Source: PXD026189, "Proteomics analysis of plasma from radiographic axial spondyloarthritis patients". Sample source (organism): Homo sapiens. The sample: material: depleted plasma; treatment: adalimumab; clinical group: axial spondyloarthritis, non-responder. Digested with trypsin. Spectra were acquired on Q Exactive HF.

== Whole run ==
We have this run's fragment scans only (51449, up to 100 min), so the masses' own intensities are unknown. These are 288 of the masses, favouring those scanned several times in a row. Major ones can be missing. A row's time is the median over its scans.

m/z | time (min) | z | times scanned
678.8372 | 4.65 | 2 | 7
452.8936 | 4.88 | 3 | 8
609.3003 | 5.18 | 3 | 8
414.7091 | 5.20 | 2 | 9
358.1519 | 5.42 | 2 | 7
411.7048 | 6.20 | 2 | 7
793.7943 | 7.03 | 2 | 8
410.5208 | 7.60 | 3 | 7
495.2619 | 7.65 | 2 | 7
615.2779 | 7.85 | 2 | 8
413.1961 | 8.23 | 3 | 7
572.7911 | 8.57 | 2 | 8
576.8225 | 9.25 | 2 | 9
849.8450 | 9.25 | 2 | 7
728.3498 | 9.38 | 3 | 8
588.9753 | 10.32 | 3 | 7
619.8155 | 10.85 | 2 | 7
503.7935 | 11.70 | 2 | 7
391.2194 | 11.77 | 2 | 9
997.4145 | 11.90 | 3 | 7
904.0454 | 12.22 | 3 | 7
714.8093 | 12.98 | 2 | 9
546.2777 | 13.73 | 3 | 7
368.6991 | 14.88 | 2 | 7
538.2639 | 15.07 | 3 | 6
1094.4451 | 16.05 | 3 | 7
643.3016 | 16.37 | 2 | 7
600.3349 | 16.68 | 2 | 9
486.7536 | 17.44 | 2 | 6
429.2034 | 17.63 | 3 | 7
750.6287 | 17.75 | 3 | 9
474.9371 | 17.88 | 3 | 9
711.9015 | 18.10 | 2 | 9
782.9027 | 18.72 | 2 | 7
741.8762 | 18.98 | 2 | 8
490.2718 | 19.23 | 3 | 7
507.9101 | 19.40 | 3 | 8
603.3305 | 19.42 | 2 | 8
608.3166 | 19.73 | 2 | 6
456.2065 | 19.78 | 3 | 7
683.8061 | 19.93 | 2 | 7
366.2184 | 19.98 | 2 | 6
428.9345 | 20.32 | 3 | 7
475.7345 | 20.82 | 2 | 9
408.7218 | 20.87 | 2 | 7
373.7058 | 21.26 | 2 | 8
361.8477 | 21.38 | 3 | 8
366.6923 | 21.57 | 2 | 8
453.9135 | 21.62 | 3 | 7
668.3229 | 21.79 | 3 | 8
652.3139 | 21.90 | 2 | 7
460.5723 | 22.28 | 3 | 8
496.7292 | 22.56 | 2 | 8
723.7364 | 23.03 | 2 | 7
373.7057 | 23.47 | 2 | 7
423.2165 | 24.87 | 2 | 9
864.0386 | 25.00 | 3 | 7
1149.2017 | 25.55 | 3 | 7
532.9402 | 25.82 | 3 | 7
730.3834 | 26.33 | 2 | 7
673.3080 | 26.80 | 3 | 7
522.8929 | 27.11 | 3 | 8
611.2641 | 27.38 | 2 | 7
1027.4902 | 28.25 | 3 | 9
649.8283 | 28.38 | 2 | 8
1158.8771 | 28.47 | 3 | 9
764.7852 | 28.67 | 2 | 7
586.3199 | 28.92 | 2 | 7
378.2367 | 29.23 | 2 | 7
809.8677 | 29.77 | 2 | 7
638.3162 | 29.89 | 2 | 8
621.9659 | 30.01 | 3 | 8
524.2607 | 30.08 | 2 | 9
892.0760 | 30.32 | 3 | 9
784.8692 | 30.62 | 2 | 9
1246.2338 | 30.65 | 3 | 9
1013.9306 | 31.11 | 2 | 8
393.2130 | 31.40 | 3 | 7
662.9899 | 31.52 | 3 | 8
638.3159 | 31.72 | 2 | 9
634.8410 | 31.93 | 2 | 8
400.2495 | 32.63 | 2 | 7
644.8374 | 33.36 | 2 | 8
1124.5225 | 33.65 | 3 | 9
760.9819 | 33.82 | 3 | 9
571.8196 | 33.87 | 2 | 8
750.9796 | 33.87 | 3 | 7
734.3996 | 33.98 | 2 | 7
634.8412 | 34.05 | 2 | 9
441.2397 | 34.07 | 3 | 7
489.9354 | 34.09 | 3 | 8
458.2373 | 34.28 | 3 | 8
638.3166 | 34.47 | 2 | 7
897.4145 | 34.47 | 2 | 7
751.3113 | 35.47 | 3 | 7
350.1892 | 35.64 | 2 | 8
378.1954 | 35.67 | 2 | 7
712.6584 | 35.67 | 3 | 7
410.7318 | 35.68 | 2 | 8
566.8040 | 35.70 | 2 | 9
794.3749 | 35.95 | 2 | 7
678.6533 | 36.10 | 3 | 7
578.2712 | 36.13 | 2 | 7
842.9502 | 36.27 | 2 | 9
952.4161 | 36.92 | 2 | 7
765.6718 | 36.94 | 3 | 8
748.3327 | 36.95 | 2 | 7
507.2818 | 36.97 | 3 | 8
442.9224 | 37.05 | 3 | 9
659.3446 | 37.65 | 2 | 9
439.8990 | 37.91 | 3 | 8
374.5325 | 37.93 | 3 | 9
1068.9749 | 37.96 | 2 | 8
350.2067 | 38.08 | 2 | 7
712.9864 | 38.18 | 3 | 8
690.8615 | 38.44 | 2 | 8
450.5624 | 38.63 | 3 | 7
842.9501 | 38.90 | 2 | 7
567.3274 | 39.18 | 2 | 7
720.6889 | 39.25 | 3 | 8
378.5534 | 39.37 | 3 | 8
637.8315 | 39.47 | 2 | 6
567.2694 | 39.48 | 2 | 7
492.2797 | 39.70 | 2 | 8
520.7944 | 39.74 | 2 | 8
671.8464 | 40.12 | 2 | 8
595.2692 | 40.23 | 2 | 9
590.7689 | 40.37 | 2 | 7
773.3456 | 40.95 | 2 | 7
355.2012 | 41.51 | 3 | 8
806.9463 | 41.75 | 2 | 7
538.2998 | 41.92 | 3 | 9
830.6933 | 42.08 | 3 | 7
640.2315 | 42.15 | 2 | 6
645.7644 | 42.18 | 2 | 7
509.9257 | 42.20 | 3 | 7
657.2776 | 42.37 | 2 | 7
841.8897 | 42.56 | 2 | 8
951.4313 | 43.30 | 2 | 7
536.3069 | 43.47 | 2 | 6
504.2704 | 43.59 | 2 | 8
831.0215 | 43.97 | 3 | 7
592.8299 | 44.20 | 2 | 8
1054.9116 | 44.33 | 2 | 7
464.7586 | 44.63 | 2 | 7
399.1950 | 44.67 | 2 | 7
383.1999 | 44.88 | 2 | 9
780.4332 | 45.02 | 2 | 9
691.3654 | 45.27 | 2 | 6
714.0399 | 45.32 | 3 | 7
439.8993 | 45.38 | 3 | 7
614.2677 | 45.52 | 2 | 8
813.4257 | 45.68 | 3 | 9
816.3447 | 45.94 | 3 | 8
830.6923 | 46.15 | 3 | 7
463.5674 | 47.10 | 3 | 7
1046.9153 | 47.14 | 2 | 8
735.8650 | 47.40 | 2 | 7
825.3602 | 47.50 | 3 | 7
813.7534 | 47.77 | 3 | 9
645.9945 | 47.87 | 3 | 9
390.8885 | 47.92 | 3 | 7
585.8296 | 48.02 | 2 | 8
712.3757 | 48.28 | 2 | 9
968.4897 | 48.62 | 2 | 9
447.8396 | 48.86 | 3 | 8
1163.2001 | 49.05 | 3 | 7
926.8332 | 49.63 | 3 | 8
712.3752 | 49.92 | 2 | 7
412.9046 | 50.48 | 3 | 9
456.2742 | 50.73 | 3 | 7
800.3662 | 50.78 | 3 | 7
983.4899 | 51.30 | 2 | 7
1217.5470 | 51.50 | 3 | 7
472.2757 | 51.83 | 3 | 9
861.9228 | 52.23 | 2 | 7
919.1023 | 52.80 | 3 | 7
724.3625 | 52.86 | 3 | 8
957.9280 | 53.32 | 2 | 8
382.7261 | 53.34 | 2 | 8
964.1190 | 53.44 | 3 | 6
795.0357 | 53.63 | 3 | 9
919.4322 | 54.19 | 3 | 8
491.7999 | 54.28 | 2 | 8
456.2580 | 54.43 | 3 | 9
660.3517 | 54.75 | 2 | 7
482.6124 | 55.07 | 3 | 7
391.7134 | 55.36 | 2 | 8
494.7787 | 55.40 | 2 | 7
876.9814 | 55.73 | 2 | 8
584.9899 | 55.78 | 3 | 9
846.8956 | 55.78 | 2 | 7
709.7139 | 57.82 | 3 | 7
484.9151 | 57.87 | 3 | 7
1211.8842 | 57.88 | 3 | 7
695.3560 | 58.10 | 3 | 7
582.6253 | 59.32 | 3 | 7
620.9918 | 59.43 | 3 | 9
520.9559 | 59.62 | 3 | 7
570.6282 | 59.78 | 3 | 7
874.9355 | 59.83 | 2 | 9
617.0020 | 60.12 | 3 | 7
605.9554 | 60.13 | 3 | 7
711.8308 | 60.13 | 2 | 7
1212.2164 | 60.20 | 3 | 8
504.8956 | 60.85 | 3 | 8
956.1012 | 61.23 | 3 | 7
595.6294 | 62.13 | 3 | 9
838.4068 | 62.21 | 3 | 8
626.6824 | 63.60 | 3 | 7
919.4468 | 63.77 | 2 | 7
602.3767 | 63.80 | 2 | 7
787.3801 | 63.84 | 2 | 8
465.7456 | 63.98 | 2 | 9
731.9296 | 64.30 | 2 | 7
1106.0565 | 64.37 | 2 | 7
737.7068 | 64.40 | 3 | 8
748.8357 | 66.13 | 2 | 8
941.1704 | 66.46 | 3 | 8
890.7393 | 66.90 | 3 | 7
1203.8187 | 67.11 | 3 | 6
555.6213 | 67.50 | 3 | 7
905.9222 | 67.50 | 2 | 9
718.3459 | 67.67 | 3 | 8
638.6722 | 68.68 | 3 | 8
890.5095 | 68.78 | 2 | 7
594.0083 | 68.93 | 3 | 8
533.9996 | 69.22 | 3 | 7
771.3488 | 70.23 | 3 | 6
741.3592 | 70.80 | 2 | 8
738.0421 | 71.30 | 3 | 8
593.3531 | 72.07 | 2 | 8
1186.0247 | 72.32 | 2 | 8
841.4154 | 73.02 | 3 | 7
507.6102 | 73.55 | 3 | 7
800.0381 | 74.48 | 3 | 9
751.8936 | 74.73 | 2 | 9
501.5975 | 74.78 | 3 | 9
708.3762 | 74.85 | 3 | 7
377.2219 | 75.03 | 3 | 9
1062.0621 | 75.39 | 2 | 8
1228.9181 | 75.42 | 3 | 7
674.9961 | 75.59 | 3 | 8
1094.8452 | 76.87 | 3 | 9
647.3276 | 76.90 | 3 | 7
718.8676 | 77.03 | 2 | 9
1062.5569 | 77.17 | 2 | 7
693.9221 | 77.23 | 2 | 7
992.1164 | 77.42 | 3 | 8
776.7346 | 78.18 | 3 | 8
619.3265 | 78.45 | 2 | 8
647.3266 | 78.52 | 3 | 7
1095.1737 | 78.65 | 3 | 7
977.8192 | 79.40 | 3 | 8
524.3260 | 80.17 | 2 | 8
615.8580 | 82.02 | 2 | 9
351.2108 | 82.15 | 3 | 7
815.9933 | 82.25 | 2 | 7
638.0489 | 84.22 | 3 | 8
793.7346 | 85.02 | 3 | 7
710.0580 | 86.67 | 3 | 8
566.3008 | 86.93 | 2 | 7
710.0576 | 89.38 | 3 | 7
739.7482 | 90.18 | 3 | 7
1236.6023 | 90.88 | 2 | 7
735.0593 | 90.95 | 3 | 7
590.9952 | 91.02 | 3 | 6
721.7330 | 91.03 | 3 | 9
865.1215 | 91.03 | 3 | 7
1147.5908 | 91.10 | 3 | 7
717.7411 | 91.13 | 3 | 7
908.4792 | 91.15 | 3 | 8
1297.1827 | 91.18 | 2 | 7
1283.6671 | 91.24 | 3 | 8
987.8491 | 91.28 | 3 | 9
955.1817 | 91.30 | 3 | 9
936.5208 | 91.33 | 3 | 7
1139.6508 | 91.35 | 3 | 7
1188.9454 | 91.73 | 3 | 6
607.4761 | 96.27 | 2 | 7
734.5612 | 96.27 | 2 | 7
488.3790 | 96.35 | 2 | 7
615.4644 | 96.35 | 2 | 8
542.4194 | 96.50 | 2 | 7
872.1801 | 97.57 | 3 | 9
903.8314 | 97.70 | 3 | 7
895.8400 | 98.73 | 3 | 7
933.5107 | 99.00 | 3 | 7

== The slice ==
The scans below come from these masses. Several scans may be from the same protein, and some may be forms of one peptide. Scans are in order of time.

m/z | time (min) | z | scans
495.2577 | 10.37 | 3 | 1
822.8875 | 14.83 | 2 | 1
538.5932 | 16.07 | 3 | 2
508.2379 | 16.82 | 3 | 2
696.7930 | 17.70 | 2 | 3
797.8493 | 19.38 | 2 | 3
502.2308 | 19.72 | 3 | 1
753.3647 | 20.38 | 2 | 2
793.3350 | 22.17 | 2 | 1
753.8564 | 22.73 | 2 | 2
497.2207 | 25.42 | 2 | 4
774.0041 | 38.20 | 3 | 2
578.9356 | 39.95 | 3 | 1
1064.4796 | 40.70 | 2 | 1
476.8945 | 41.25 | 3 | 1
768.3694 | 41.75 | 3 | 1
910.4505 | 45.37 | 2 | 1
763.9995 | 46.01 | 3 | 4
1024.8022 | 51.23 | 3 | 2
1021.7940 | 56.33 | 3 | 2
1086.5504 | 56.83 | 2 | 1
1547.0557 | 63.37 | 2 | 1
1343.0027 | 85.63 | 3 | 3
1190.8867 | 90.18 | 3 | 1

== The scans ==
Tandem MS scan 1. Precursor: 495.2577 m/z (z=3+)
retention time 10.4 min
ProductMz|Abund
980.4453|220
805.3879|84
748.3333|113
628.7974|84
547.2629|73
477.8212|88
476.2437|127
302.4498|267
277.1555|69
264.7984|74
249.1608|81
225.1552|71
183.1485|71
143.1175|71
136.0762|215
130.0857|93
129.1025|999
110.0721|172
Candidate peptides: {"KVYLSEC(+57.02)KTGNGK": 0.90}
Matched peaks: [(129.1025, "y1-H2O"), (980.4453, "y9"), (136.0762, "Imm-Y"), (476.2437, "y5"), (130.0857, "y1-NH3"), (628.7974, "y11 2+"), (547.2629, "y10 2+")]

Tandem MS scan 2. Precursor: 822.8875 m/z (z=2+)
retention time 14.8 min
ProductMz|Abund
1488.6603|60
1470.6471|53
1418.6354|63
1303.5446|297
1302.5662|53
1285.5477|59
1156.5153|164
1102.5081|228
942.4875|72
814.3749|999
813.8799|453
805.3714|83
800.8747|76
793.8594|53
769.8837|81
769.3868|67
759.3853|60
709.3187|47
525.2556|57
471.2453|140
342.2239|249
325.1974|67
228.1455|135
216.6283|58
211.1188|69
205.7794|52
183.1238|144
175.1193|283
Candidate peptides: {"RAPW(+31.99)C(+57.02)HTTNSQVR": 0.90}
Matched peaks: [(814.3749, "precursor-NH3 2+"), (813.8799, "precursor-H2O 2+"), (1303.5446, "y10-NH3"), (175.1193, "y1"), (1102.5081, "y9"), (1156.5153, "b9"), (228.1455, "b2"), (942.4875, "y8"), (211.1188, "b2-NH3"), (325.1974, "b3"), (1488.6603, "y12"), (525.2556, "b4-H2O"), (1302.5662, "y10-H2O"), (1470.6471, "b12"), (709.3187, "y11 2+")]

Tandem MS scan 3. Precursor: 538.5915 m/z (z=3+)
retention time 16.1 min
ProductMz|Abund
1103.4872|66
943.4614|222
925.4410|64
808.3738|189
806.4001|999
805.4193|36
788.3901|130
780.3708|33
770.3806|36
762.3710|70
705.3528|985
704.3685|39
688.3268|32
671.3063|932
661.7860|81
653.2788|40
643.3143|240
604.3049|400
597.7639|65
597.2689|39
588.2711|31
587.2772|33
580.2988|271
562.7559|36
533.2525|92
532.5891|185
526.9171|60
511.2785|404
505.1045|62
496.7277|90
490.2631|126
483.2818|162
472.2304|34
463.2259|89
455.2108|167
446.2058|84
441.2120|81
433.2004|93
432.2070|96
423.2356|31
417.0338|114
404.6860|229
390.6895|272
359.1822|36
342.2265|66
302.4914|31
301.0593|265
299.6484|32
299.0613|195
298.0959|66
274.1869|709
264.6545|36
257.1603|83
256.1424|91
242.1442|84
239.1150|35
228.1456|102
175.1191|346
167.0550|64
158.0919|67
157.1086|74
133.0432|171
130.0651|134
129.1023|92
Candidate peptides: {"RAPWC(+57.02)HTTNSQ(+0.98)VR": 0.98}
Matched peaks: [(806.4001, "y7"), (705.3528, "y6"), (671.3063, "b5"), (274.1869, "y2"), (511.2785, "b4"), (604.3049, "y5"), (175.1191, "y1"), (643.3143, "a5"), (404.6860, "b6 2+"), (943.4614, "y8"), (808.3738, "b6"), (532.5891, "precursor-H2O 3+"), (133.0432, "Imm-C(cam)"), (455.2108, "b7 2+"), (483.2818, "a4"), (788.3901, "y7-H2O"), (490.2631, "y4"), (228.1456, "b2"), (256.1424, "b4 2+"), (496.7277, "b8-H2O 2+"), (463.2259, "y8-H2O 2+"), (446.2058, "b7-H2O 2+"), (257.1603, "y2-NH3"), (661.7860, "b11-H2O 2+"), (157.1086, "y1-H2O"), (158.0919, "y1-NH3"), (298.0959, "C(+57.02)H internal"), (1103.4872, "y9"), (597.7639, "b10-NH3 2+"), (925.4410, "y8-H2O"), (597.2689, "b10-H2O 2+"), (562.7559, "b9 2+"), (239.1150, "HT internal"), (472.2304, "y8 2+"), (780.3708, "a6"), (587.2772, "y5-NH3"), (688.3268, "y6-NH3")]

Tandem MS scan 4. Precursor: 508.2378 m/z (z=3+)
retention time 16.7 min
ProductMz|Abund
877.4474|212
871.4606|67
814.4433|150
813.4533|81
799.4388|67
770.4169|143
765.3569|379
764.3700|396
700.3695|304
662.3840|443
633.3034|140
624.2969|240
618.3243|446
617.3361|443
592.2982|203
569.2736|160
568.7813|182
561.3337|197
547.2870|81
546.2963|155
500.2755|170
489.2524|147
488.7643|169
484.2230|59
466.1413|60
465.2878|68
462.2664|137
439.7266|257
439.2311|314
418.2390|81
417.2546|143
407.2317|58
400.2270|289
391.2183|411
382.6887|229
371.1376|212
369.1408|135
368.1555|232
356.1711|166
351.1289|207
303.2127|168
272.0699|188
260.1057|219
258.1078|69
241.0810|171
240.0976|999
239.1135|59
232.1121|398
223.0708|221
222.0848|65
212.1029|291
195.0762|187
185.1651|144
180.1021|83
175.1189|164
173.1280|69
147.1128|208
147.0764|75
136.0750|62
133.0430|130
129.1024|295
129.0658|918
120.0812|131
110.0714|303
Candidate peptides: {"EQQ(+0.98)C(+57.02)VIM(+15.99)AENRK": 0.90}
Matched peaks: [(240.0976, "b2-H2O"), (617.3361, "y5"), (764.3700, "y6"), (439.2311, "y7 2+"), (700.3695, "y6-CH4SO"), (129.1024, "y1-H2O"), (400.2270, "y3-NH3"), (624.2969, "y10-H2O 2+"), (382.6887, "y6 2+"), (877.4474, "y7"), (147.1128, "y1"), (568.7813, "y9 2+"), (241.0810, "b2-NH3"), (488.7643, "y8 2+"), (303.2127, "y2"), (546.2963, "y4"), (417.2546, "y3"), (633.3034, "y10 2+"), (369.1408, "b3-H2O"), (133.0430, "Imm-C(cam)"), (813.4533, "y7-CH4SO"), (258.1078, "b2"), (407.2317, "y7-CH4SO 2+")]

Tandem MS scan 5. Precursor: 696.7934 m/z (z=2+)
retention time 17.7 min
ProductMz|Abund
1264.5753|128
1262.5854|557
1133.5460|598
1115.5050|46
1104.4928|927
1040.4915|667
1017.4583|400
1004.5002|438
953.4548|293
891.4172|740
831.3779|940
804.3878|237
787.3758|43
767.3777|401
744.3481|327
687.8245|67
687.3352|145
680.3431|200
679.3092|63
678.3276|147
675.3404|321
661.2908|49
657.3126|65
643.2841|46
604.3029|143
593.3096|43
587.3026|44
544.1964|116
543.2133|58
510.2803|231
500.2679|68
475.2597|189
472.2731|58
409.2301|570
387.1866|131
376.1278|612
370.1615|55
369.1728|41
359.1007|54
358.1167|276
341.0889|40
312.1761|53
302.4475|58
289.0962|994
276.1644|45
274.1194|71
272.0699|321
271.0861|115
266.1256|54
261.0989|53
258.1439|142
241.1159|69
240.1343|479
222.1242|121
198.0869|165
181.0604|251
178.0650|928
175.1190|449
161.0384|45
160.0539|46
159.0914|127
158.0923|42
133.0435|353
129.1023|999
Candidate peptides: {"C(+57.02)QSWSSM(+15.99)TPHR": 0.99}
Matched peaks: [(289.0962, "b2"), (831.3779, "y7"), (1104.4928, "y9"), (1040.4915, "y9-CH4SO"), (376.1278, "b3"), (409.2301, "y3"), (175.1190, "y1"), (767.3777, "y7-CH4SO"), (1017.4583, "y8"), (133.0435, "a1"), (744.3481, "y6"), (272.0699, "b2-NH3"), (953.4548, "y8-CH4SO"), (358.1167, "b3-H2O"), (510.2803, "y4"), (680.3431, "y6-CH4SO"), (159.0914, "Imm-W"), (544.1964, "b4-H2O"), (271.0861, "b2-H2O"), (274.1194, "SW internal"), (657.3126, "y5"), (359.1007, "b3-NH3"), (261.0989, "a2"), (312.1761, "y2"), (158.0923, "y1-NH3")]

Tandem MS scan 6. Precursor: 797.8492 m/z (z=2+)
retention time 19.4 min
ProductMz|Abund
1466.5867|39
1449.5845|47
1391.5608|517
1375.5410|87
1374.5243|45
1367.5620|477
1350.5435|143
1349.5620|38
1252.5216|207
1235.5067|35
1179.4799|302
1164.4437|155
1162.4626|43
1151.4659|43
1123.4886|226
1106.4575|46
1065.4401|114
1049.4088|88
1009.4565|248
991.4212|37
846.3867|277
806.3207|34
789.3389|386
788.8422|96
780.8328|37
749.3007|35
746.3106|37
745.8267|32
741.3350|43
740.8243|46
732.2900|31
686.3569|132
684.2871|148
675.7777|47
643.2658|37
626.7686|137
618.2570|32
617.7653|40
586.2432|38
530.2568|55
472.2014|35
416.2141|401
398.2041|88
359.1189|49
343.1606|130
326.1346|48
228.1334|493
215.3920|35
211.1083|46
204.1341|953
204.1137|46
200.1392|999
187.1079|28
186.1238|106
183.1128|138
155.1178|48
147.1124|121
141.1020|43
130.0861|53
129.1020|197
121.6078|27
Candidate peptides: {"NLDENYC(+57.02)RNPDGK": 0.99}
Matched peaks: [(200.1392, "a2"), (204.1341, "y2"), (1391.5608, "b11"), (228.1334, "b2"), (1367.5620, "y11"), (416.2141, "y4"), (789.3389, "precursor-NH3 2+"), (1179.4799, "b9"), (846.3867, "y7"), (1009.4565, "y8"), (1123.4886, "y9"), (1252.5216, "y10"), (129.1020, "y1-H2O"), (684.2871, "y11 2+"), (1350.5435, "y11-NH3"), (626.7686, "y10 2+"), (686.3569, "y6"), (343.1606, "b3"), (147.1124, "y1"), (1065.4401, "b8"), (186.1238, "y2-H2O"), (788.8422, "precursor-H2O 2+"), (398.2041, "y4-H2O"), (530.2568, "y5"), (130.0861, "y1-NH3"), (359.1189, "DEN internal"), (326.1346, "b3-NH3"), (675.7777, "y11-NH3 2+"), (1106.4575, "y9-NH3"), (740.8243, "y12 2+"), (211.1083, "b2-NH3"), (1374.5243, "b11-NH3"), (1162.4626, "b9-NH3"), (617.7653, "y10-H2O 2+"), (1349.5620, "y11-H2O"), (586.2432, "b5"), (1235.5067, "y10-NH3"), (472.2014, "b4"), (749.3007, "b6"), (618.2570, "y10-NH3 2+"), (732.2900, "b6-NH3"), (187.1079, "y2-NH3")]

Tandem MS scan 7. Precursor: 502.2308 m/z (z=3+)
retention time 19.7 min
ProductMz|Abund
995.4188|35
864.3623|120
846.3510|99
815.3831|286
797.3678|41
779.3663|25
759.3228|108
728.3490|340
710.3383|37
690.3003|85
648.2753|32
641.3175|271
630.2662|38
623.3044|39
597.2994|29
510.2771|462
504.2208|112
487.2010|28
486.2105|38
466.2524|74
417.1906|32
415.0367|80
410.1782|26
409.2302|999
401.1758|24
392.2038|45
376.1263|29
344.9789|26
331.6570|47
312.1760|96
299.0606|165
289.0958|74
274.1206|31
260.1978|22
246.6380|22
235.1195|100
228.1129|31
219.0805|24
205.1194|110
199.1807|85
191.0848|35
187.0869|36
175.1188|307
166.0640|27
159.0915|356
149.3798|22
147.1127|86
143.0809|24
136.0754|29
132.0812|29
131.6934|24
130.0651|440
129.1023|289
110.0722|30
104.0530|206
Against scan 5, the neutral mass is about 112.10 Da heavier. Shared peaks include that scan's y1, y2, y3 and y4.
Candidate peptides: {"KC(+57.02)QSWSSMTPHR": 0.99}
Matched peaks: [(409.2302, "y3"), (510.2771, "y4"), (159.0915, "Imm-W"), (728.3490, "y6"), (175.1188, "y1"), (815.3831, "y7"), (641.3175, "y5"), (104.0530, "Imm-M"), (864.3623, "b7"), (504.2208, "b4"), (205.1194, "y3 2+"), (759.3228, "b6-H2O"), (235.1195, "PH internal"), (846.3510, "b7-H2O"), (312.1760, "y2"), (690.3003, "b5"), (289.0958, "C(+57.02)Q internal"), (392.2038, "y3-NH3"), (797.3678, "y7-H2O"), (623.3044, "y5-H2O"), (486.2105, "b4-H2O"), (710.3383, "y6-H2O"), (191.0848, "SM-CO internal"), (417.1906, "b3"), (274.1206, "SW internal"), (110.0722, "Imm-H"), (376.1263, "C(+57.02)QS internal"), (487.2010, "b4-NH3"), (219.0805, "SM internal"), (246.6380, "y4-H2O 2+")]

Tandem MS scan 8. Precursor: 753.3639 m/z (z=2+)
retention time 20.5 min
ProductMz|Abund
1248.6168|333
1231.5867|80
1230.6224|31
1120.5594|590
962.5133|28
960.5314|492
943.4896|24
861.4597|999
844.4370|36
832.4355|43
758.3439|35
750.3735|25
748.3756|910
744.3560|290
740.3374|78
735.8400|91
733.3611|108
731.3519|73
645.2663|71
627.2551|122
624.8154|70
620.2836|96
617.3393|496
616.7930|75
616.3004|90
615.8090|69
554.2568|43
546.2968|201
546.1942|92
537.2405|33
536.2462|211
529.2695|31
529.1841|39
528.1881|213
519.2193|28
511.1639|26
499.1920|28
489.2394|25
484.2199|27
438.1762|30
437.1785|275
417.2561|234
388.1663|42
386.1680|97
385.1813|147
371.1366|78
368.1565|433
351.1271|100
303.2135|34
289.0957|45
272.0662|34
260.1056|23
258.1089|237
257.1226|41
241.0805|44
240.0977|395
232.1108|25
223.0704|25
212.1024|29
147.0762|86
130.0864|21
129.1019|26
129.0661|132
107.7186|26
Against scan 4, this peptide measures about 16.98 Da lighter. Shared peaks include that scan's b2, y2, y3, y4 and y5. Shifted by that mass, divided by the ion's charge: scan 4's y10 2+ to 624.8154.
Candidate peptides: {"EQQC(+57.02)VIMAENRK": 0.99}
Matched peaks: [(861.4597, "y7"), (748.3756, "y6"), (1120.5594, "y9"), (617.3393, "y5"), (960.5314, "y8"), (368.1565, "b3-H2O"), (240.0977, "b2-H2O"), (1248.6168, "y10"), (744.3560, "precursor-H2O 2+"), (258.1089, "b2"), (417.2561, "y3"), (528.1881, "b4-H2O"), (546.2968, "y4"), (627.2551, "b5-H2O"), (386.1680, "b3"), (546.1942, "b4"), (616.3004, "y10-NH3 2+"), (1231.5867, "y10-NH3"), (740.3374, "b6-H2O"), (731.3519, "y6-NH3"), (645.2663, "b5"), (624.8154, "y10 2+"), (615.8090, "y10-H2O 2+"), (289.0957, "QC(+57.02) internal"), (241.0805, "b2-NH3"), (388.1663, "QC(+57.02)V internal"), (257.1226, "QQ internal"), (844.4370, "y7-NH3"), (758.3439, "b6"), (303.2135, "y2"), (1230.6224, "y10-H2O"), (529.2695, "y4-NH3"), (129.1019, "y1-H2O"), (232.1108, "C(+57.02)V-CO internal"), (943.4896, "y8-NH3"), (260.1056, "C(+57.02)V internal"), (130.0864, "y1-NH3")]

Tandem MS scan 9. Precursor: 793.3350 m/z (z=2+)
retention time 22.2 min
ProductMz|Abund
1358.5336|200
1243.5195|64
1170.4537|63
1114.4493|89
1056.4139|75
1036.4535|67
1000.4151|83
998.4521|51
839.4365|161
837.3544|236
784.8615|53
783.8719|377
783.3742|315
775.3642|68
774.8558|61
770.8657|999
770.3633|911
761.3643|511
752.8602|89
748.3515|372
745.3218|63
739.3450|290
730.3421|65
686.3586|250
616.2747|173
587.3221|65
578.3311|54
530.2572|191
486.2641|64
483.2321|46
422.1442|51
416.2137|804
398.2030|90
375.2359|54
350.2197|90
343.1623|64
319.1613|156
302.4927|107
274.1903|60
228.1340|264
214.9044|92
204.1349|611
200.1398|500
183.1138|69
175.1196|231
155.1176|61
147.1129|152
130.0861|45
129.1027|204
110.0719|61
Compared with scan 6, the neutral mass is about 9.03 Da lighter. Recurring here: scan 6's b2, b3, y1, y2, y4, y5 and y6. Shifted by that mass: scan 6's b8 to 1056.4139, b9 to 1170.4537, y7 to 837.3544, y8 to 1000.4151, y9 to 1114.4493.
Candidate peptides: {"NLDENYC(+47.98)RNPDGK": 0.90}
Matched peaks: [(416.2137, "y4"), (204.1349, "y2"), (200.1398, "a2"), (228.1340, "b2"), (686.3586, "y6"), (837.3544, "y7"), (129.1027, "y1-H2O"), (1358.5336, "y11"), (530.2572, "y5"), (319.1613, "y3"), (147.1129, "y1"), (398.2030, "y4-H2O"), (1114.4493, "y9"), (1000.4151, "y8"), (1056.4139, "b8"), (343.1623, "b3"), (1170.4537, "b9"), (422.1442, "C(+47.98)RN internal"), (483.2321, "RNPD internal"), (130.0861, "y1-NH3")]

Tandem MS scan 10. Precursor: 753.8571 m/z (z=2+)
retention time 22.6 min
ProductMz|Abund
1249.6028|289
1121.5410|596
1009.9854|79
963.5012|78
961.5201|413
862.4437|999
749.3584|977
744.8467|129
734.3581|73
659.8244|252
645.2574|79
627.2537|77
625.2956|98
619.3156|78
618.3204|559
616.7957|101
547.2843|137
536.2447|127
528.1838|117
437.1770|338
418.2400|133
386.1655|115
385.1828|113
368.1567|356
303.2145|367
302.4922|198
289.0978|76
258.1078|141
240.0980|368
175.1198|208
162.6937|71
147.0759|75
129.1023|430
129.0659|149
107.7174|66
Relative to scan 8, the neutral mass is about 0.99 Da heavier. Shared peaks include scan 8's b2, b3, b5 and y2. Moved by the same mass: that scan's y3 to 418.2400, y4 to 547.2843, y5 to 618.3204, y6 to 749.3584, y7 to 862.4437.
Candidate peptides: {"EQQC(+57.02)VIMAEN(+0.98)RK": 0.98}
Matched peaks: [(862.4437, "y7"), (749.3584, "y6"), (1121.5410, "y9"), (618.3204, "y5"), (129.1023, "y1-H2O"), (961.5201, "y8"), (240.0980, "b2-H2O"), (303.2145, "y2"), (368.1567, "b3-H2O"), (1249.6028, "y10"), (258.1078, "b2"), (547.2843, "y4"), (418.2400, "y3"), (744.8467, "precursor-H2O 2+"), (528.1838, "b4-H2O"), (386.1655, "b3"), (616.7957, "y10-NH3 2+"), (625.2956, "y10 2+"), (645.2574, "b5"), (627.2537, "b5-H2O"), (289.0978, "QC(+57.02) internal")]

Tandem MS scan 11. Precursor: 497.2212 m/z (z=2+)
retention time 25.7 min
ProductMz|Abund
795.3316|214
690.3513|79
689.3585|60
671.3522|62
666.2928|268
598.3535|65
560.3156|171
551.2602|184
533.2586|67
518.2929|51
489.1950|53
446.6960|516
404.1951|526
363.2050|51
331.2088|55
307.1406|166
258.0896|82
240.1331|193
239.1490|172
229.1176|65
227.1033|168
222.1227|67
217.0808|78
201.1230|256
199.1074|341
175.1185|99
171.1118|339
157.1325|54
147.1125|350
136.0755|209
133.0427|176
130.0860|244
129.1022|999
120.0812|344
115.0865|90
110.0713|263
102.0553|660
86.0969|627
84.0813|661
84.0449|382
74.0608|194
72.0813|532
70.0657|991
Candidate peptides: {"TPEN(+0.98)FPC(+57.02)K": 0.99}
Matched peaks: [(129.1022, "y1-H2O"), (70.0657, "Imm-P"), (84.0813, "Imm-K-NH3"), (102.0553, "Imm-E"), (404.1951, "y3"), (446.6960, "y7 2+"), (84.0449, "Imm-E-H2O"), (147.1125, "y1"), (120.0812, "Imm-F"), (199.1074, "b2"), (171.1118, "a2"), (666.2928, "y5"), (130.0860, "y1-NH3"), (795.3316, "y6"), (74.0608, "a1"), (551.2602, "y4"), (133.0427, "Imm-C(cam)"), (227.1033, "PE internal"), (307.1406, "y2"), (258.0896, "PC(+57.02) internal"), (489.1950, "PEN(+0.98)F internal")]

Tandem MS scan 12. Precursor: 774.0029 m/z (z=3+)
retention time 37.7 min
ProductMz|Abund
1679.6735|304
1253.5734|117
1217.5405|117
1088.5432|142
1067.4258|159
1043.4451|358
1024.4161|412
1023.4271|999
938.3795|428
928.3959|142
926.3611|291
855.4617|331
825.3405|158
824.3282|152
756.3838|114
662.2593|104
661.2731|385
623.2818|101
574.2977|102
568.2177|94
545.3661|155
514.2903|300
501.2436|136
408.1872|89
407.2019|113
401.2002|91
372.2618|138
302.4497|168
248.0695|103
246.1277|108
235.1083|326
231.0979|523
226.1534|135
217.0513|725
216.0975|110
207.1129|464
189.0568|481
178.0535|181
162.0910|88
Candidate peptides: {"FSPATHPSEGLEENYC(+57.02)RNPD": 0.90}
Matched peaks: [(231.0979, "y2"), (207.1129, "a2"), (938.3795, "y7"), (661.2731, "y5"), (1043.4451, "y18 2+"), (235.1083, "b2"), (1679.6735, "y14"), (1067.4258, "y8"), (824.3282, "y6"), (501.2436, "y4"), (1253.5734, "b12"), (407.2019, "PATH internal"), (623.2818, "b6-H2O")]

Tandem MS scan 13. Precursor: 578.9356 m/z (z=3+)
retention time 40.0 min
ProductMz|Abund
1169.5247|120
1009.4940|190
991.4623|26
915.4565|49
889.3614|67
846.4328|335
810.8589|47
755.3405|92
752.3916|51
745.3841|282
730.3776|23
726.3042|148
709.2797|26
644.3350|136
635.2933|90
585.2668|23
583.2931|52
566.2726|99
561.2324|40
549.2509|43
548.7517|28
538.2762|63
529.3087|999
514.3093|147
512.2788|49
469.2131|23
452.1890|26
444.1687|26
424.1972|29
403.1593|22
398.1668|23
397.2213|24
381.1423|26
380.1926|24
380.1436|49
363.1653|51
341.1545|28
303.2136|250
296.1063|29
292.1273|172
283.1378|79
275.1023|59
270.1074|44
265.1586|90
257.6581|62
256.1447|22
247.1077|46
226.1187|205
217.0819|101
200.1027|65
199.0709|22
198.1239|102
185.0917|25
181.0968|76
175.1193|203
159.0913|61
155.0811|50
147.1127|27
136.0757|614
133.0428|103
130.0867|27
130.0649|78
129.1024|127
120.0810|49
Candidate peptides: {"PQGPWC(+57.02)YTTDPEKR": 0.99}
Matched peaks: [(529.3087, "y4"), (136.0757, "Imm-Y"), (846.4328, "y7"), (745.3841, "y6"), (303.2136, "y2"), (226.1187, "b2"), (175.1193, "y1"), (1009.4940, "y8"), (726.3042, "b6"), (644.3350, "y5"), (1169.5247, "y9"), (133.0428, "Imm-C(cam)"), (198.1239, "a2"), (217.0819, "TD internal"), (566.2726, "b5"), (755.3405, "y12 2+"), (265.1586, "y4 2+"), (283.1378, "b3"), (889.3614, "b7"), (538.2762, "a5"), (159.0913, "Imm-W"), (363.1653, "b4-NH3"), (155.0811, "GP internal"), (512.2788, "y4-NH3"), (810.8589, "y13-NH3 2+"), (549.2509, "b5-NH3"), (709.2797, "b6-NH3"), (444.1687, "PWC(+57.02) internal"), (380.1926, "b4"), (585.2668, "y9 2+"), (199.0709, "TD-H2O internal")]

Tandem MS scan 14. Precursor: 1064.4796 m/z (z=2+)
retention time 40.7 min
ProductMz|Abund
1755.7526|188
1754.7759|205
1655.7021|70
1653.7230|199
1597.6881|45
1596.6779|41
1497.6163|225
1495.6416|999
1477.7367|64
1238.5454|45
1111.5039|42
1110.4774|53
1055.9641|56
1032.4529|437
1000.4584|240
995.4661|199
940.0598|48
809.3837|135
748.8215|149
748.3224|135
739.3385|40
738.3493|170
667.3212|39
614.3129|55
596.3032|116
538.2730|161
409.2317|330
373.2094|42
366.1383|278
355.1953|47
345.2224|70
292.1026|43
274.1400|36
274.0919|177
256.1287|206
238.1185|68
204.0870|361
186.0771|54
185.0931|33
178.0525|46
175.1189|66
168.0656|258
Candidate peptides: {"ATTVTGTPC(+57.02)QDWAAQ(+0.98)EPHR via the M+1 peak": 0.90}
Matched peaks: [(1495.6416, "y12"), (409.2317, "y3"), (1000.4584, "b10-NH3"), (256.1287, "b3-H2O"), (1754.7759, "y15"), (995.4661, "y8"), (1653.7230, "y14"), (738.3493, "y6"), (538.2730, "y4"), (748.8215, "y12 2+ isotope"), (748.3224, "y12 2+"), (809.3837, "y7"), (175.1189, "y1"), (614.3129, "b7-H2O"), (1110.4774, "y9"), (355.1953, "b4-H2O"), (1597.6881, "y13 isotope"), (1238.5454, "y10"), (373.2094, "b4"), (1596.6779, "y13"), (667.3212, "y5"), (274.1400, "b3")]

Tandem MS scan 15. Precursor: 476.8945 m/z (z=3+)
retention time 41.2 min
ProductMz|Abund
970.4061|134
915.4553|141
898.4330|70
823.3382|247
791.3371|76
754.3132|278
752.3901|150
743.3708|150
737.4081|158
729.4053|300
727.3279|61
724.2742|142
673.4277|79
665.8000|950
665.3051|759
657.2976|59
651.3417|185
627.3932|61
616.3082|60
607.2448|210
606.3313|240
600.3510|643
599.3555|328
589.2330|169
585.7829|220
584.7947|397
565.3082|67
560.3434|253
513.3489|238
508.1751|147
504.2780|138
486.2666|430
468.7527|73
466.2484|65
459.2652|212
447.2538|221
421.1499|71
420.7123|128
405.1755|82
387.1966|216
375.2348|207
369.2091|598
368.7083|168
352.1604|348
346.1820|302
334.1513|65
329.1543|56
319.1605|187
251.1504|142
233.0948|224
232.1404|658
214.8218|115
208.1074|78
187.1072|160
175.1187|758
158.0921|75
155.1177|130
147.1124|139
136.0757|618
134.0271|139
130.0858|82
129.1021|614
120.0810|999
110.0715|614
Candidate peptides: {"VC(+57.02)N(+0.98)RYEFLNGR": 0.90}
Matched peaks: [(120.0810, "Imm-F"), (665.3051, "y10 2+"), (175.1187, "y1"), (232.1404, "y2"), (136.0757, "Imm-Y"), (346.1820, "y3"), (823.3382, "b6"), (606.3313, "y5"), (459.2652, "y4"), (970.4061, "b7"), (158.0921, "y1-NH3"), (898.4330, "y7"), (329.1543, "y3-NH3")]

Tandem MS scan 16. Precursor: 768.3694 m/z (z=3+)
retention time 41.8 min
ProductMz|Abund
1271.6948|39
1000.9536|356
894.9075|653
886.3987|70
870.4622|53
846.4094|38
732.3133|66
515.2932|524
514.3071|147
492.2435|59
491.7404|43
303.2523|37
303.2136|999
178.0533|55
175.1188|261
Candidate peptides: {"NPDRELRPWC(+57.02)FTTDPN(+0.98)KR": 0.60, "none of these": 0.40}
Matched peaks: [(303.2136, "y2"), (894.9075, "b14 2+"), (515.2932, "y4"), (1000.9536, "b16 2+"), (175.1188, "y1"), (886.3987, "b14-NH3 2+")]

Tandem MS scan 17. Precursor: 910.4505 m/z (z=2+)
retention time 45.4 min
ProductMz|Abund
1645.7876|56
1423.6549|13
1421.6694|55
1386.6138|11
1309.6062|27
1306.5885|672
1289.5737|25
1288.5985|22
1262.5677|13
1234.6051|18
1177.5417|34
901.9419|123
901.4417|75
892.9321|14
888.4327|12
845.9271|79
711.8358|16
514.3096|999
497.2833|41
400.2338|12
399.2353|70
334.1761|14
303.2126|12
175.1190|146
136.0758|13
Candidate peptides: {"ELRPWC(+57.02)FTTDPNKR": 0.90}
Matched peaks: [(514.3096, "y4"), (1306.5885, "b10"), (175.1190, "y1"), (901.9419, "precursor-NH3 2+"), (845.9271, "y13 2+"), (901.4417, "precursor-H2O 2+"), (399.2353, "b3"), (1645.7876, "b13"), (1421.6694, "y11"), (497.2833, "y4-NH3"), (1289.5737, "b10-NH3"), (400.2338, "y3-NH3"), (303.2126, "y2"), (1386.6138, "b11-NH3")]

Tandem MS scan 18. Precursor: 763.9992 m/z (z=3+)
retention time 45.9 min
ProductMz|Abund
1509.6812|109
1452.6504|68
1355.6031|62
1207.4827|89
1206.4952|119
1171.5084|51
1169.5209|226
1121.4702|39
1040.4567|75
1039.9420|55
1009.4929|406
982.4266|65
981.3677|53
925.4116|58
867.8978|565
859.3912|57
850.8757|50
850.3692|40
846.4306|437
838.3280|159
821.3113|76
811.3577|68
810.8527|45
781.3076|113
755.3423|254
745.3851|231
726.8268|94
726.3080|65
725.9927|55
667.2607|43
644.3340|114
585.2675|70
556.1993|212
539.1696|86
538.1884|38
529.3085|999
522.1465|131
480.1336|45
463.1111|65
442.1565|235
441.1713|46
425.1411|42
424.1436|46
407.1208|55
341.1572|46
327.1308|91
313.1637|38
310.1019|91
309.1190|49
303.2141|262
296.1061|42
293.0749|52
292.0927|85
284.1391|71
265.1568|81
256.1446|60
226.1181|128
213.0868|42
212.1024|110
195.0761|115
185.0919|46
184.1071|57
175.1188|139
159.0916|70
Against scan 13, the neutral mass is about 555.19 Da heavier. Shared peaks include scan 13's y4 2+, y5, y6, y7, y8, y9, y9 2+ and y12 2+. Shifted by that mass: that scan's b2 to 781.3076 (b7 here), b3 to 838.3280 (b8 here), b5 to 1121.4702 (b10 here).
Candidate peptides: {"NPDNDPQGPWC(+57.02)YTTDPEKR": 0.99}
Matched peaks: [(529.3085, "y4"), (867.8978, "y14 2+"), (846.4306, "y7"), (1009.4929, "y8"), (303.2141, "y2"), (755.3423, "y12 2+"), (442.1565, "PDND internal"), (745.3851, "y6"), (1169.5209, "y9"), (556.1993, "b5"), (838.3280, "b8"), (175.1188, "y1"), (226.1181, "PQ internal"), (195.0761, "b2-NH3"), (644.3340, "y5"), (781.3076, "b7"), (212.1024, "b2"), (1509.6812, "y12"), (726.8268, "y11 2+"), (310.1019, "b3-NH3"), (327.1308, "b3"), (539.1696, "b5-NH3"), (265.1568, "y4 2+"), (821.3113, "b8-NH3"), (284.1391, "PW internal"), (159.0916, "Imm-W"), (585.2675, "y9 2+"), (1452.6504, "y11"), (811.3577, "y13-NH3 2+ isotope"), (982.4266, "y16 2+"), (1355.6031, "y10"), (256.1446, "PW-CO internal"), (925.4116, "y15 2+"), (859.3912, "y14-NH3 2+"), (184.1071, "a2"), (1039.9420, "y17 2+"), (309.1190, "b3-H2O"), (185.0919, "PD-CO internal"), (441.1713, "b4"), (424.1436, "b4-NH3"), (810.8527, "y13-NH3 2+"), (213.0868, "PD internal"), (1121.4702, "b10"), (538.1884, "b5-H2O")]

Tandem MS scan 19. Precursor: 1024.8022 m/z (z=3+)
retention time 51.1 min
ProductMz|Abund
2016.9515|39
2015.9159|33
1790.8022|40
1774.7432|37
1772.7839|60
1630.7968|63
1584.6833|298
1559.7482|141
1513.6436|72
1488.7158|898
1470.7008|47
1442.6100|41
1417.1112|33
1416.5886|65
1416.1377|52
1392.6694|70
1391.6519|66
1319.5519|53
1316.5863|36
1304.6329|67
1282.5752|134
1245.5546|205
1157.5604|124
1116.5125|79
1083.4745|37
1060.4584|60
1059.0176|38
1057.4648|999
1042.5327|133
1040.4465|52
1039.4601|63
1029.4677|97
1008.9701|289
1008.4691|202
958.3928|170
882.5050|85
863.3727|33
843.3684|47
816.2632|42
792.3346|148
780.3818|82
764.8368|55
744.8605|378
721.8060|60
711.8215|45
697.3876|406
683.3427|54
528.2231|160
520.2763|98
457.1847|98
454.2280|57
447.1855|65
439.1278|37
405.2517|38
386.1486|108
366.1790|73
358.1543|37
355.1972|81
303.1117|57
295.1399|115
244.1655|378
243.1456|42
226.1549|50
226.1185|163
Candidate peptides: {"KLYDYC(+57.02)DVPQC(+57.02)AAPSFDC(+57.02)GKPQVEPK": 0.99}
Matched peaks: [(1057.4648, "b8"), (1488.7158, "y13"), (697.3876, "y6"), (244.1655, "y2"), (744.8605, "y13 2+"), (1584.6833, "b13"), (1008.9701, "y18 2+ isotope"), (1008.4691, "y18 2+"), (958.3928, "b7"), (226.1185, "PQ internal"), (528.2231, "PQC(+57.02)AA internal"), (1559.7482, "y14"), (1282.5752, "b10"), (1042.5327, "y9"), (1157.5604, "y10"), (386.1486, "PQC(+57.02) internal"), (457.1847, "PQC(+57.02)A internal"), (520.2763, "b4"), (1029.4677, "a8"), (882.5050, "y8"), (780.3818, "y14 2+"), (355.1972, "y3-H2O"), (1513.6436, "b12"), (1304.6329, "y11"), (1391.6519, "y12"), (447.1855, "PSFD internal"), (1630.7968, "y15"), (1039.4601, "b8-H2O"), (721.8060, "b11 2+"), (303.1117, "C(+57.02)AA internal"), (454.2280, "PQVE internal"), (683.3427, "b5"), (1040.4465, "b8-NH3"), (226.1549, "y2-H2O"), (1470.7008, "y13-H2O"), (843.3684, "b6"), (1442.6100, "b11"), (1790.8022, "y16"), (405.2517, "b3"), (439.1278, "DYC(+57.02) internal"), (2015.9159, "y18")]

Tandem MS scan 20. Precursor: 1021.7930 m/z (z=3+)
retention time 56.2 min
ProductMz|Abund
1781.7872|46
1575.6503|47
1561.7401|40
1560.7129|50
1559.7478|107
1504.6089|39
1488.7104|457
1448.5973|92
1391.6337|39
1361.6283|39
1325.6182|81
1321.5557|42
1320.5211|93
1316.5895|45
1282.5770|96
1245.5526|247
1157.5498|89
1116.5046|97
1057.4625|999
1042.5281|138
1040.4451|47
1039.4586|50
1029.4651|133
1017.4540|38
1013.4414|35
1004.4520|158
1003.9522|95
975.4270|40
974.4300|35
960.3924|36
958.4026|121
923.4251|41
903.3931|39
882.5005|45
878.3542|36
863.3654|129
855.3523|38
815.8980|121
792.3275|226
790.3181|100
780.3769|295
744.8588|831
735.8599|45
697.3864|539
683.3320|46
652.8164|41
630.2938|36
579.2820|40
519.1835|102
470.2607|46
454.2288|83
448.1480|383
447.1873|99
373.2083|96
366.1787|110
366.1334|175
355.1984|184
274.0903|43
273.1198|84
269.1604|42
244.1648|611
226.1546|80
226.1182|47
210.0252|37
Against scan 19, this peptide measures about 9.03 Da lighter. The peaks in common include scan 19's y6, y8, y9, y10, y13, y13 2+, y14 and y14 2+. Shifted by that mass, divided by the ion's charge: scan 19's b12 to 1504.6089, b13 to 1575.6503, y16 to 1781.7872, y18 2+ to 1003.9522.
Candidate peptides: {"KLYDYC(+57.02)DVPQC(+47.98)AAPSFDC(+57.02)GKPQVEPK": 0.90}
Matched peaks: [(1057.4625, "b8"), (744.8588, "y13 2+"), (244.1648, "y2"), (697.3864, "y6"), (1488.7104, "y13"), (448.1480, "PQC(+47.98)A internal"), (780.3769, "y14 2+"), (355.1984, "y3-H2O"), (1004.4520, "y18 2+ isotope"), (1042.5281, "y9"), (1029.4651, "a8"), (815.8980, "y15 2+"), (958.4026, "b7"), (1559.7478, "y14"), (519.1835, "PQC(+47.98)AA internal"), (447.1873, "PSFD internal"), (373.2083, "y3"), (1282.5770, "b10"), (1003.9522, "y18 2+"), (1157.5498, "y10"), (454.2288, "PQVE internal"), (226.1546, "y2-H2O"), (1039.4586, "b8-H2O"), (1575.6503, "b13"), (1040.4451, "b8-NH3"), (226.1182, "PQ internal"), (683.3320, "b5"), (1781.7872, "y16"), (735.8599, "y13-H2O 2+"), (882.5005, "y8"), (1321.5557, "y23-NH3 2+"), (652.8164, "y11 2+"), (579.2820, "y10 2+"), (1504.6089, "b12")]

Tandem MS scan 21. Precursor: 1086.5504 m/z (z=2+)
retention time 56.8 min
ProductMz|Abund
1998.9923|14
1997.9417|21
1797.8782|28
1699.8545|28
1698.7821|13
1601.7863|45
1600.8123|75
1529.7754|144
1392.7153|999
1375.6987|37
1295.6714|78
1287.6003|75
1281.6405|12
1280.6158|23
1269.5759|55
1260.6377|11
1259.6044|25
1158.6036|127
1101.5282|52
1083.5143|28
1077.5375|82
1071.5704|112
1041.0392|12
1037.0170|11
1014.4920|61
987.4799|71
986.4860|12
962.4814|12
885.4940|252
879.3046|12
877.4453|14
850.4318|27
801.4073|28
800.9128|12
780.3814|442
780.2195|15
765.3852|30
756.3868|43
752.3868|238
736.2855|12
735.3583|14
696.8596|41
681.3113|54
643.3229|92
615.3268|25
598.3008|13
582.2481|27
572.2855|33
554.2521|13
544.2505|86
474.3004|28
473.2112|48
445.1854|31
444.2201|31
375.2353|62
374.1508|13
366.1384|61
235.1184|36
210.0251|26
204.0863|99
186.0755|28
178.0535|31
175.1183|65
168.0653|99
Candidate peptides: {"VVGGC(+57.02)VAHPHSWPWQVSLR": 0.99}
Matched peaks: [(1392.7153, "y11"), (780.3814, "b8"), (885.4940, "y7"), (752.3868, "a8"), (1529.7754, "y12"), (1158.6036, "y9"), (1071.5704, "y8"), (643.3229, "b7"), (1077.5375, "precursor-H2O 2+"), (1295.6714, "y10"), (1287.6003, "b12"), (1600.8123, "y13"), (987.4799, "y17 2+"), (175.1183, "y1"), (375.2353, "y3"), (1014.4920, "b10"), (1269.5759, "b12-H2O"), (1101.5282, "b11"), (473.2112, "b5"), (756.3868, "y12-H2O 2+"), (696.8596, "y11 2+"), (1375.6987, "y11-NH3"), (235.1184, "HP internal"), (572.2855, "b6"), (765.3852, "y12 2+"), (1699.8545, "y14"), (474.3004, "y4"), (1797.8782, "b16"), (1083.5143, "b11-H2O"), (850.4318, "y14 2+"), (1259.6044, "a12"), (615.3268, "a7"), (877.4453, "b9"), (598.3008, "PWQVS internal"), (374.1508, "VGGC(+57.02) internal"), (1698.7821, "b15"), (800.9128, "y13 2+"), (1037.0170, "y18 2+")]

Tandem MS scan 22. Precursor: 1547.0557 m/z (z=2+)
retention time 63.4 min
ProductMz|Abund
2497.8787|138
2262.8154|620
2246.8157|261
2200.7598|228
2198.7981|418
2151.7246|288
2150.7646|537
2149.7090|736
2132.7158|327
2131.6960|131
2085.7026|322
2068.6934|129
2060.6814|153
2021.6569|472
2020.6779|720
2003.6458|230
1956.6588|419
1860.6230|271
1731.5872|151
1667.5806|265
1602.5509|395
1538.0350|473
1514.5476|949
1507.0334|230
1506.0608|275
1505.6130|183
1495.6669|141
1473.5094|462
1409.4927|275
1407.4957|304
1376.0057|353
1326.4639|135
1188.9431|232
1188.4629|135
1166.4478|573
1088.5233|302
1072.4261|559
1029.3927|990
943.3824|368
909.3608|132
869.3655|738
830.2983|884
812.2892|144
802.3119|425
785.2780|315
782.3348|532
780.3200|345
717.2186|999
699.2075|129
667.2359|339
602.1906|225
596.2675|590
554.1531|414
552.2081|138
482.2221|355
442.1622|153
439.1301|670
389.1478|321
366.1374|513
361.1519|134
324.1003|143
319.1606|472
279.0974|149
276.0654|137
Candidate peptides: {"YDYC(+57.02)DILEC(+57.02)EEEC(+57.02)M(+15.99)HC(+57.02)SGENYDGK via the M+1 peak": 0.99}
Matched peaks: [(717.2186, "b5"), (1029.3927, "y9"), (1514.5476, "precursor-CH4SO 2+"), (830.2983, "b6"), (869.3655, "y8"), (2149.7090, "y17"), (2020.6779, "y16"), (439.1301, "DYC(+57.02) internal"), (2262.8154, "y18"), (596.2675, "y5"), (1166.4478, "y10"), (1072.4261, "b8"), (782.3348, "y7"), (1538.0350, "precursor-NH3 2+"), (319.1606, "y3"), (1473.5094, "y12"), (2198.7981, "y18-CH4SO"), (554.1531, "DYC(+57.02)D internal"), (1602.5509, "y13"), (943.3824, "b7"), (482.2221, "y4"), (2132.7158, "y17-NH3"), (389.1478, "C(+57.02)DI internal"), (1407.4957, "y22 2+"), (1860.6230, "y15"), (2003.6458, "y16-NH3"), (602.1906, "b4"), (442.1622, "b3"), (1731.5872, "y14"), (279.0974, "b2"), (812.2892, "b6-H2O"), (324.1003, "YC(+57.02) internal"), (552.2081, "YC(+57.02)DI internal"), (276.0654, "C(+57.02)D internal"), (1188.4629, "y19 2+"), (2131.6960, "y17-H2O"), (699.2075, "b5-H2O")]

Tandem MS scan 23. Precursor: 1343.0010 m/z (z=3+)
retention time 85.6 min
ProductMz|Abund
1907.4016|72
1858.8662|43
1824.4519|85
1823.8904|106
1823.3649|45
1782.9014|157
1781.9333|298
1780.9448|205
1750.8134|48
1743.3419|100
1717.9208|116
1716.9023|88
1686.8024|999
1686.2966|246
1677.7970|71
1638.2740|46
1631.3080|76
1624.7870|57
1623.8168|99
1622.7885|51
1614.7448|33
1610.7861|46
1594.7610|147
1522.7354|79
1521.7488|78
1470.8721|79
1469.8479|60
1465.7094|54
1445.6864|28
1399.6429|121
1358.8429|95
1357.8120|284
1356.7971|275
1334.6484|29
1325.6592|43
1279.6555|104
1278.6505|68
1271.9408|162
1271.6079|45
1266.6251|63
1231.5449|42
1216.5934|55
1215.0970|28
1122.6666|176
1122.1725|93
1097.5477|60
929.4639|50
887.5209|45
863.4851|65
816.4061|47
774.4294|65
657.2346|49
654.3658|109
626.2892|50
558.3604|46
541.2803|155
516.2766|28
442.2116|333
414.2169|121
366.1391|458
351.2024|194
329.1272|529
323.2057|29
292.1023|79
Candidate peptides: {"VIPAC(+57.02)LPSPNYVVADRTEC(+57.02)FITGWGETQ(+0.98)GTFGAGLLK via the M+1 peak": 0.75, "VIPAC(+57.02)LPSPN(+0.98)YVVADRTEC(+57.02)FITGWGETQGTFGAGLLK via the M+1 peak": 0.15}
Matched peaks (first sequence): [(1686.8024, "y31 2+"), (329.1272, "PAC(+57.02) internal"), (442.2116, "IPAC(+57.02) internal"), (1271.9408, "y35 3+"), (541.2803, "b5"), (1594.7610, "y29 2+"), (654.3658, "b6"), (1279.6555, "y13"), (1743.3419, "y32 2+"), (1623.8168, "y16"), (1522.7354, "y15"), (1907.4016, "y35 2+"), (1677.7970, "y31-H2O 2+"), (863.4851, "y9"), (1465.7094, "y14"), (626.2892, "PAC(+57.02)LPS internal"), (558.3604, "y6"), (1610.7861, "b29 2+"), (1638.2740, "y30 2+"), (1823.3649, "y33 2+"), (1858.8662, "y34 2+")]

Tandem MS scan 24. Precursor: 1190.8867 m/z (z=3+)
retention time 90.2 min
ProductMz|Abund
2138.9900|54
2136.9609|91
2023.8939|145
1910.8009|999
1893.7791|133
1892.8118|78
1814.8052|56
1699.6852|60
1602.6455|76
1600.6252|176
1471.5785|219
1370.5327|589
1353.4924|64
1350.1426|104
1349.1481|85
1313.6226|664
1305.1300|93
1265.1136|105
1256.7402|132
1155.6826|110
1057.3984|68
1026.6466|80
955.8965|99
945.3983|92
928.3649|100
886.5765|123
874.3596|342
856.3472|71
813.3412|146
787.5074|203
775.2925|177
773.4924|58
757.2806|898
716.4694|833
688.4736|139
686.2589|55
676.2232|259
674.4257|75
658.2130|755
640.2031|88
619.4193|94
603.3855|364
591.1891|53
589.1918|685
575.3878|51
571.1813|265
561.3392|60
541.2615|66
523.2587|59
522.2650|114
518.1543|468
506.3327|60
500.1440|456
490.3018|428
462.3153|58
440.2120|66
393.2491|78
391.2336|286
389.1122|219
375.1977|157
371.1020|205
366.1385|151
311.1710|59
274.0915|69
Candidate peptides: {"C(+57.02)SGTEASVVAPPPVVLLPD(-18.01)VETPSEEDC(+57.02)MFGNGK": 0.35, "none of these": 0.65}
Matched peaks: [(1370.5327, "y12"), (1471.5785, "y13"), (1600.6252, "y14"), (375.1977, "y4"), (813.3412, "y7"), (1893.7791, "y17"), (522.2650, "y5"), (928.3649, "y8"), (1305.1300, "y24 2+"), (1057.3984, "y9"), (1353.4924, "y12-NH3"), (1699.6852, "y15")]

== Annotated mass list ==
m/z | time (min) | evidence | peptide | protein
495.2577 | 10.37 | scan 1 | KVYLSEC(+57.02)KTGNGK | PLG
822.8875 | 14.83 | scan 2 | RAPW(+31.99)C(+57.02)HTTNSQVR | PLG
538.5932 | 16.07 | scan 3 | RAPWC(+57.02)HTTNSQ(+0.98)VR | PLG
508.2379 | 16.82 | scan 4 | EQQ(+0.98)C(+57.02)VIM(+15.99)AENRK | PLG (or a close relative)
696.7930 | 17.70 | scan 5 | C(+57.02)QSWSSM(+15.99)TPHR | PLG (or a close relative)
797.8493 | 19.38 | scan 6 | NLDENYC(+57.02)RNPDGK | PLG
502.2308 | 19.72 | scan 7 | KC(+57.02)QSWSSMTPHR | PLG
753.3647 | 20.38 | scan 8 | EQQC(+57.02)VIMAENRK | PLG (or a close relative)
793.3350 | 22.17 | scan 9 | NLDENYC(+47.98)RNPDGK | PLG
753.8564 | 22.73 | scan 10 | EQQC(+57.02)VIMAEN(+0.98)RK | PLG (or a close relative)
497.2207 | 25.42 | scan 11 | TPEN(+0.98)FPC(+57.02)K | PLG
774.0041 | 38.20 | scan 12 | FSPATHPSEGLEENYC(+57.02)RNPD | PLG
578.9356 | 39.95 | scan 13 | PQGPWC(+57.02)YTTDPEKR | PLG
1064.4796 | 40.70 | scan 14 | ATTVTGTPC(+57.02)QDWAAQ(+0.98)EPHR via the M+1 peak | PLG
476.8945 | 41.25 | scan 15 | VC(+57.02)N(+0.98)RYEFLNGR | PLG
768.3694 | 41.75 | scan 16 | NPDRELRPWC(+57.02)FTTDPN(+0.98)KR (uncertain) | PLG, if the peptide is right
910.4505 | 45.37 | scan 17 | ELRPWC(+57.02)FTTDPNKR | PLG
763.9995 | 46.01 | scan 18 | NPDNDPQGPWC(+57.02)YTTDPEKR | PLG
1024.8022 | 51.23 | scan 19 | KLYDYC(+57.02)DVPQC(+57.02)AAPSFDC(+57.02)GKPQVEPK | PLG
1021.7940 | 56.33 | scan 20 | KLYDYC(+57.02)DVPQC(+47.98)AAPSFDC(+57.02)GKPQVEPK | PLG
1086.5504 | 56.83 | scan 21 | VVGGC(+57.02)VAHPHSWPWQVSLR | PLG
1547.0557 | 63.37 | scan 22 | YDYC(+57.02)DILEC(+57.02)EEEC(+57.02)M(+15.99)HC(+57.02)SGENYDGK via the M+1 peak | PLG
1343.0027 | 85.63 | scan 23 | VIPAC(+57.02)LPSPNYVVADRTEC(+57.02)FITGWGETQ(+0.98)GTFGAGLLK via the M+1 peak (uncertain) | PLG
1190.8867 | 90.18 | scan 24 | C(+57.02)SGTEASVVAPPPVVLLPD(-18.01)VETPSEEDC(+57.02)MFGNGK (only a guess) | PLG, if the peptide is right

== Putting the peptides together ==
- Scans 1, 2, 3, 4, 5, 6, 7, 8, 9, 10, 11, 12, 13, 14, 15, 17, 18, 19, 20, 21, 22 and 23: 17 peptides of Plasminogen (PLG, P00747). These scans cover residues 70-81, 97-109, 137-196, 240-253, 310-343, 397-408, 494-512, 550-575, 581-599, 681-717 and 728-738 of its 810 residues. 2 of the peptides could also come from a close relative. Scans 16 and 24 may belong here too.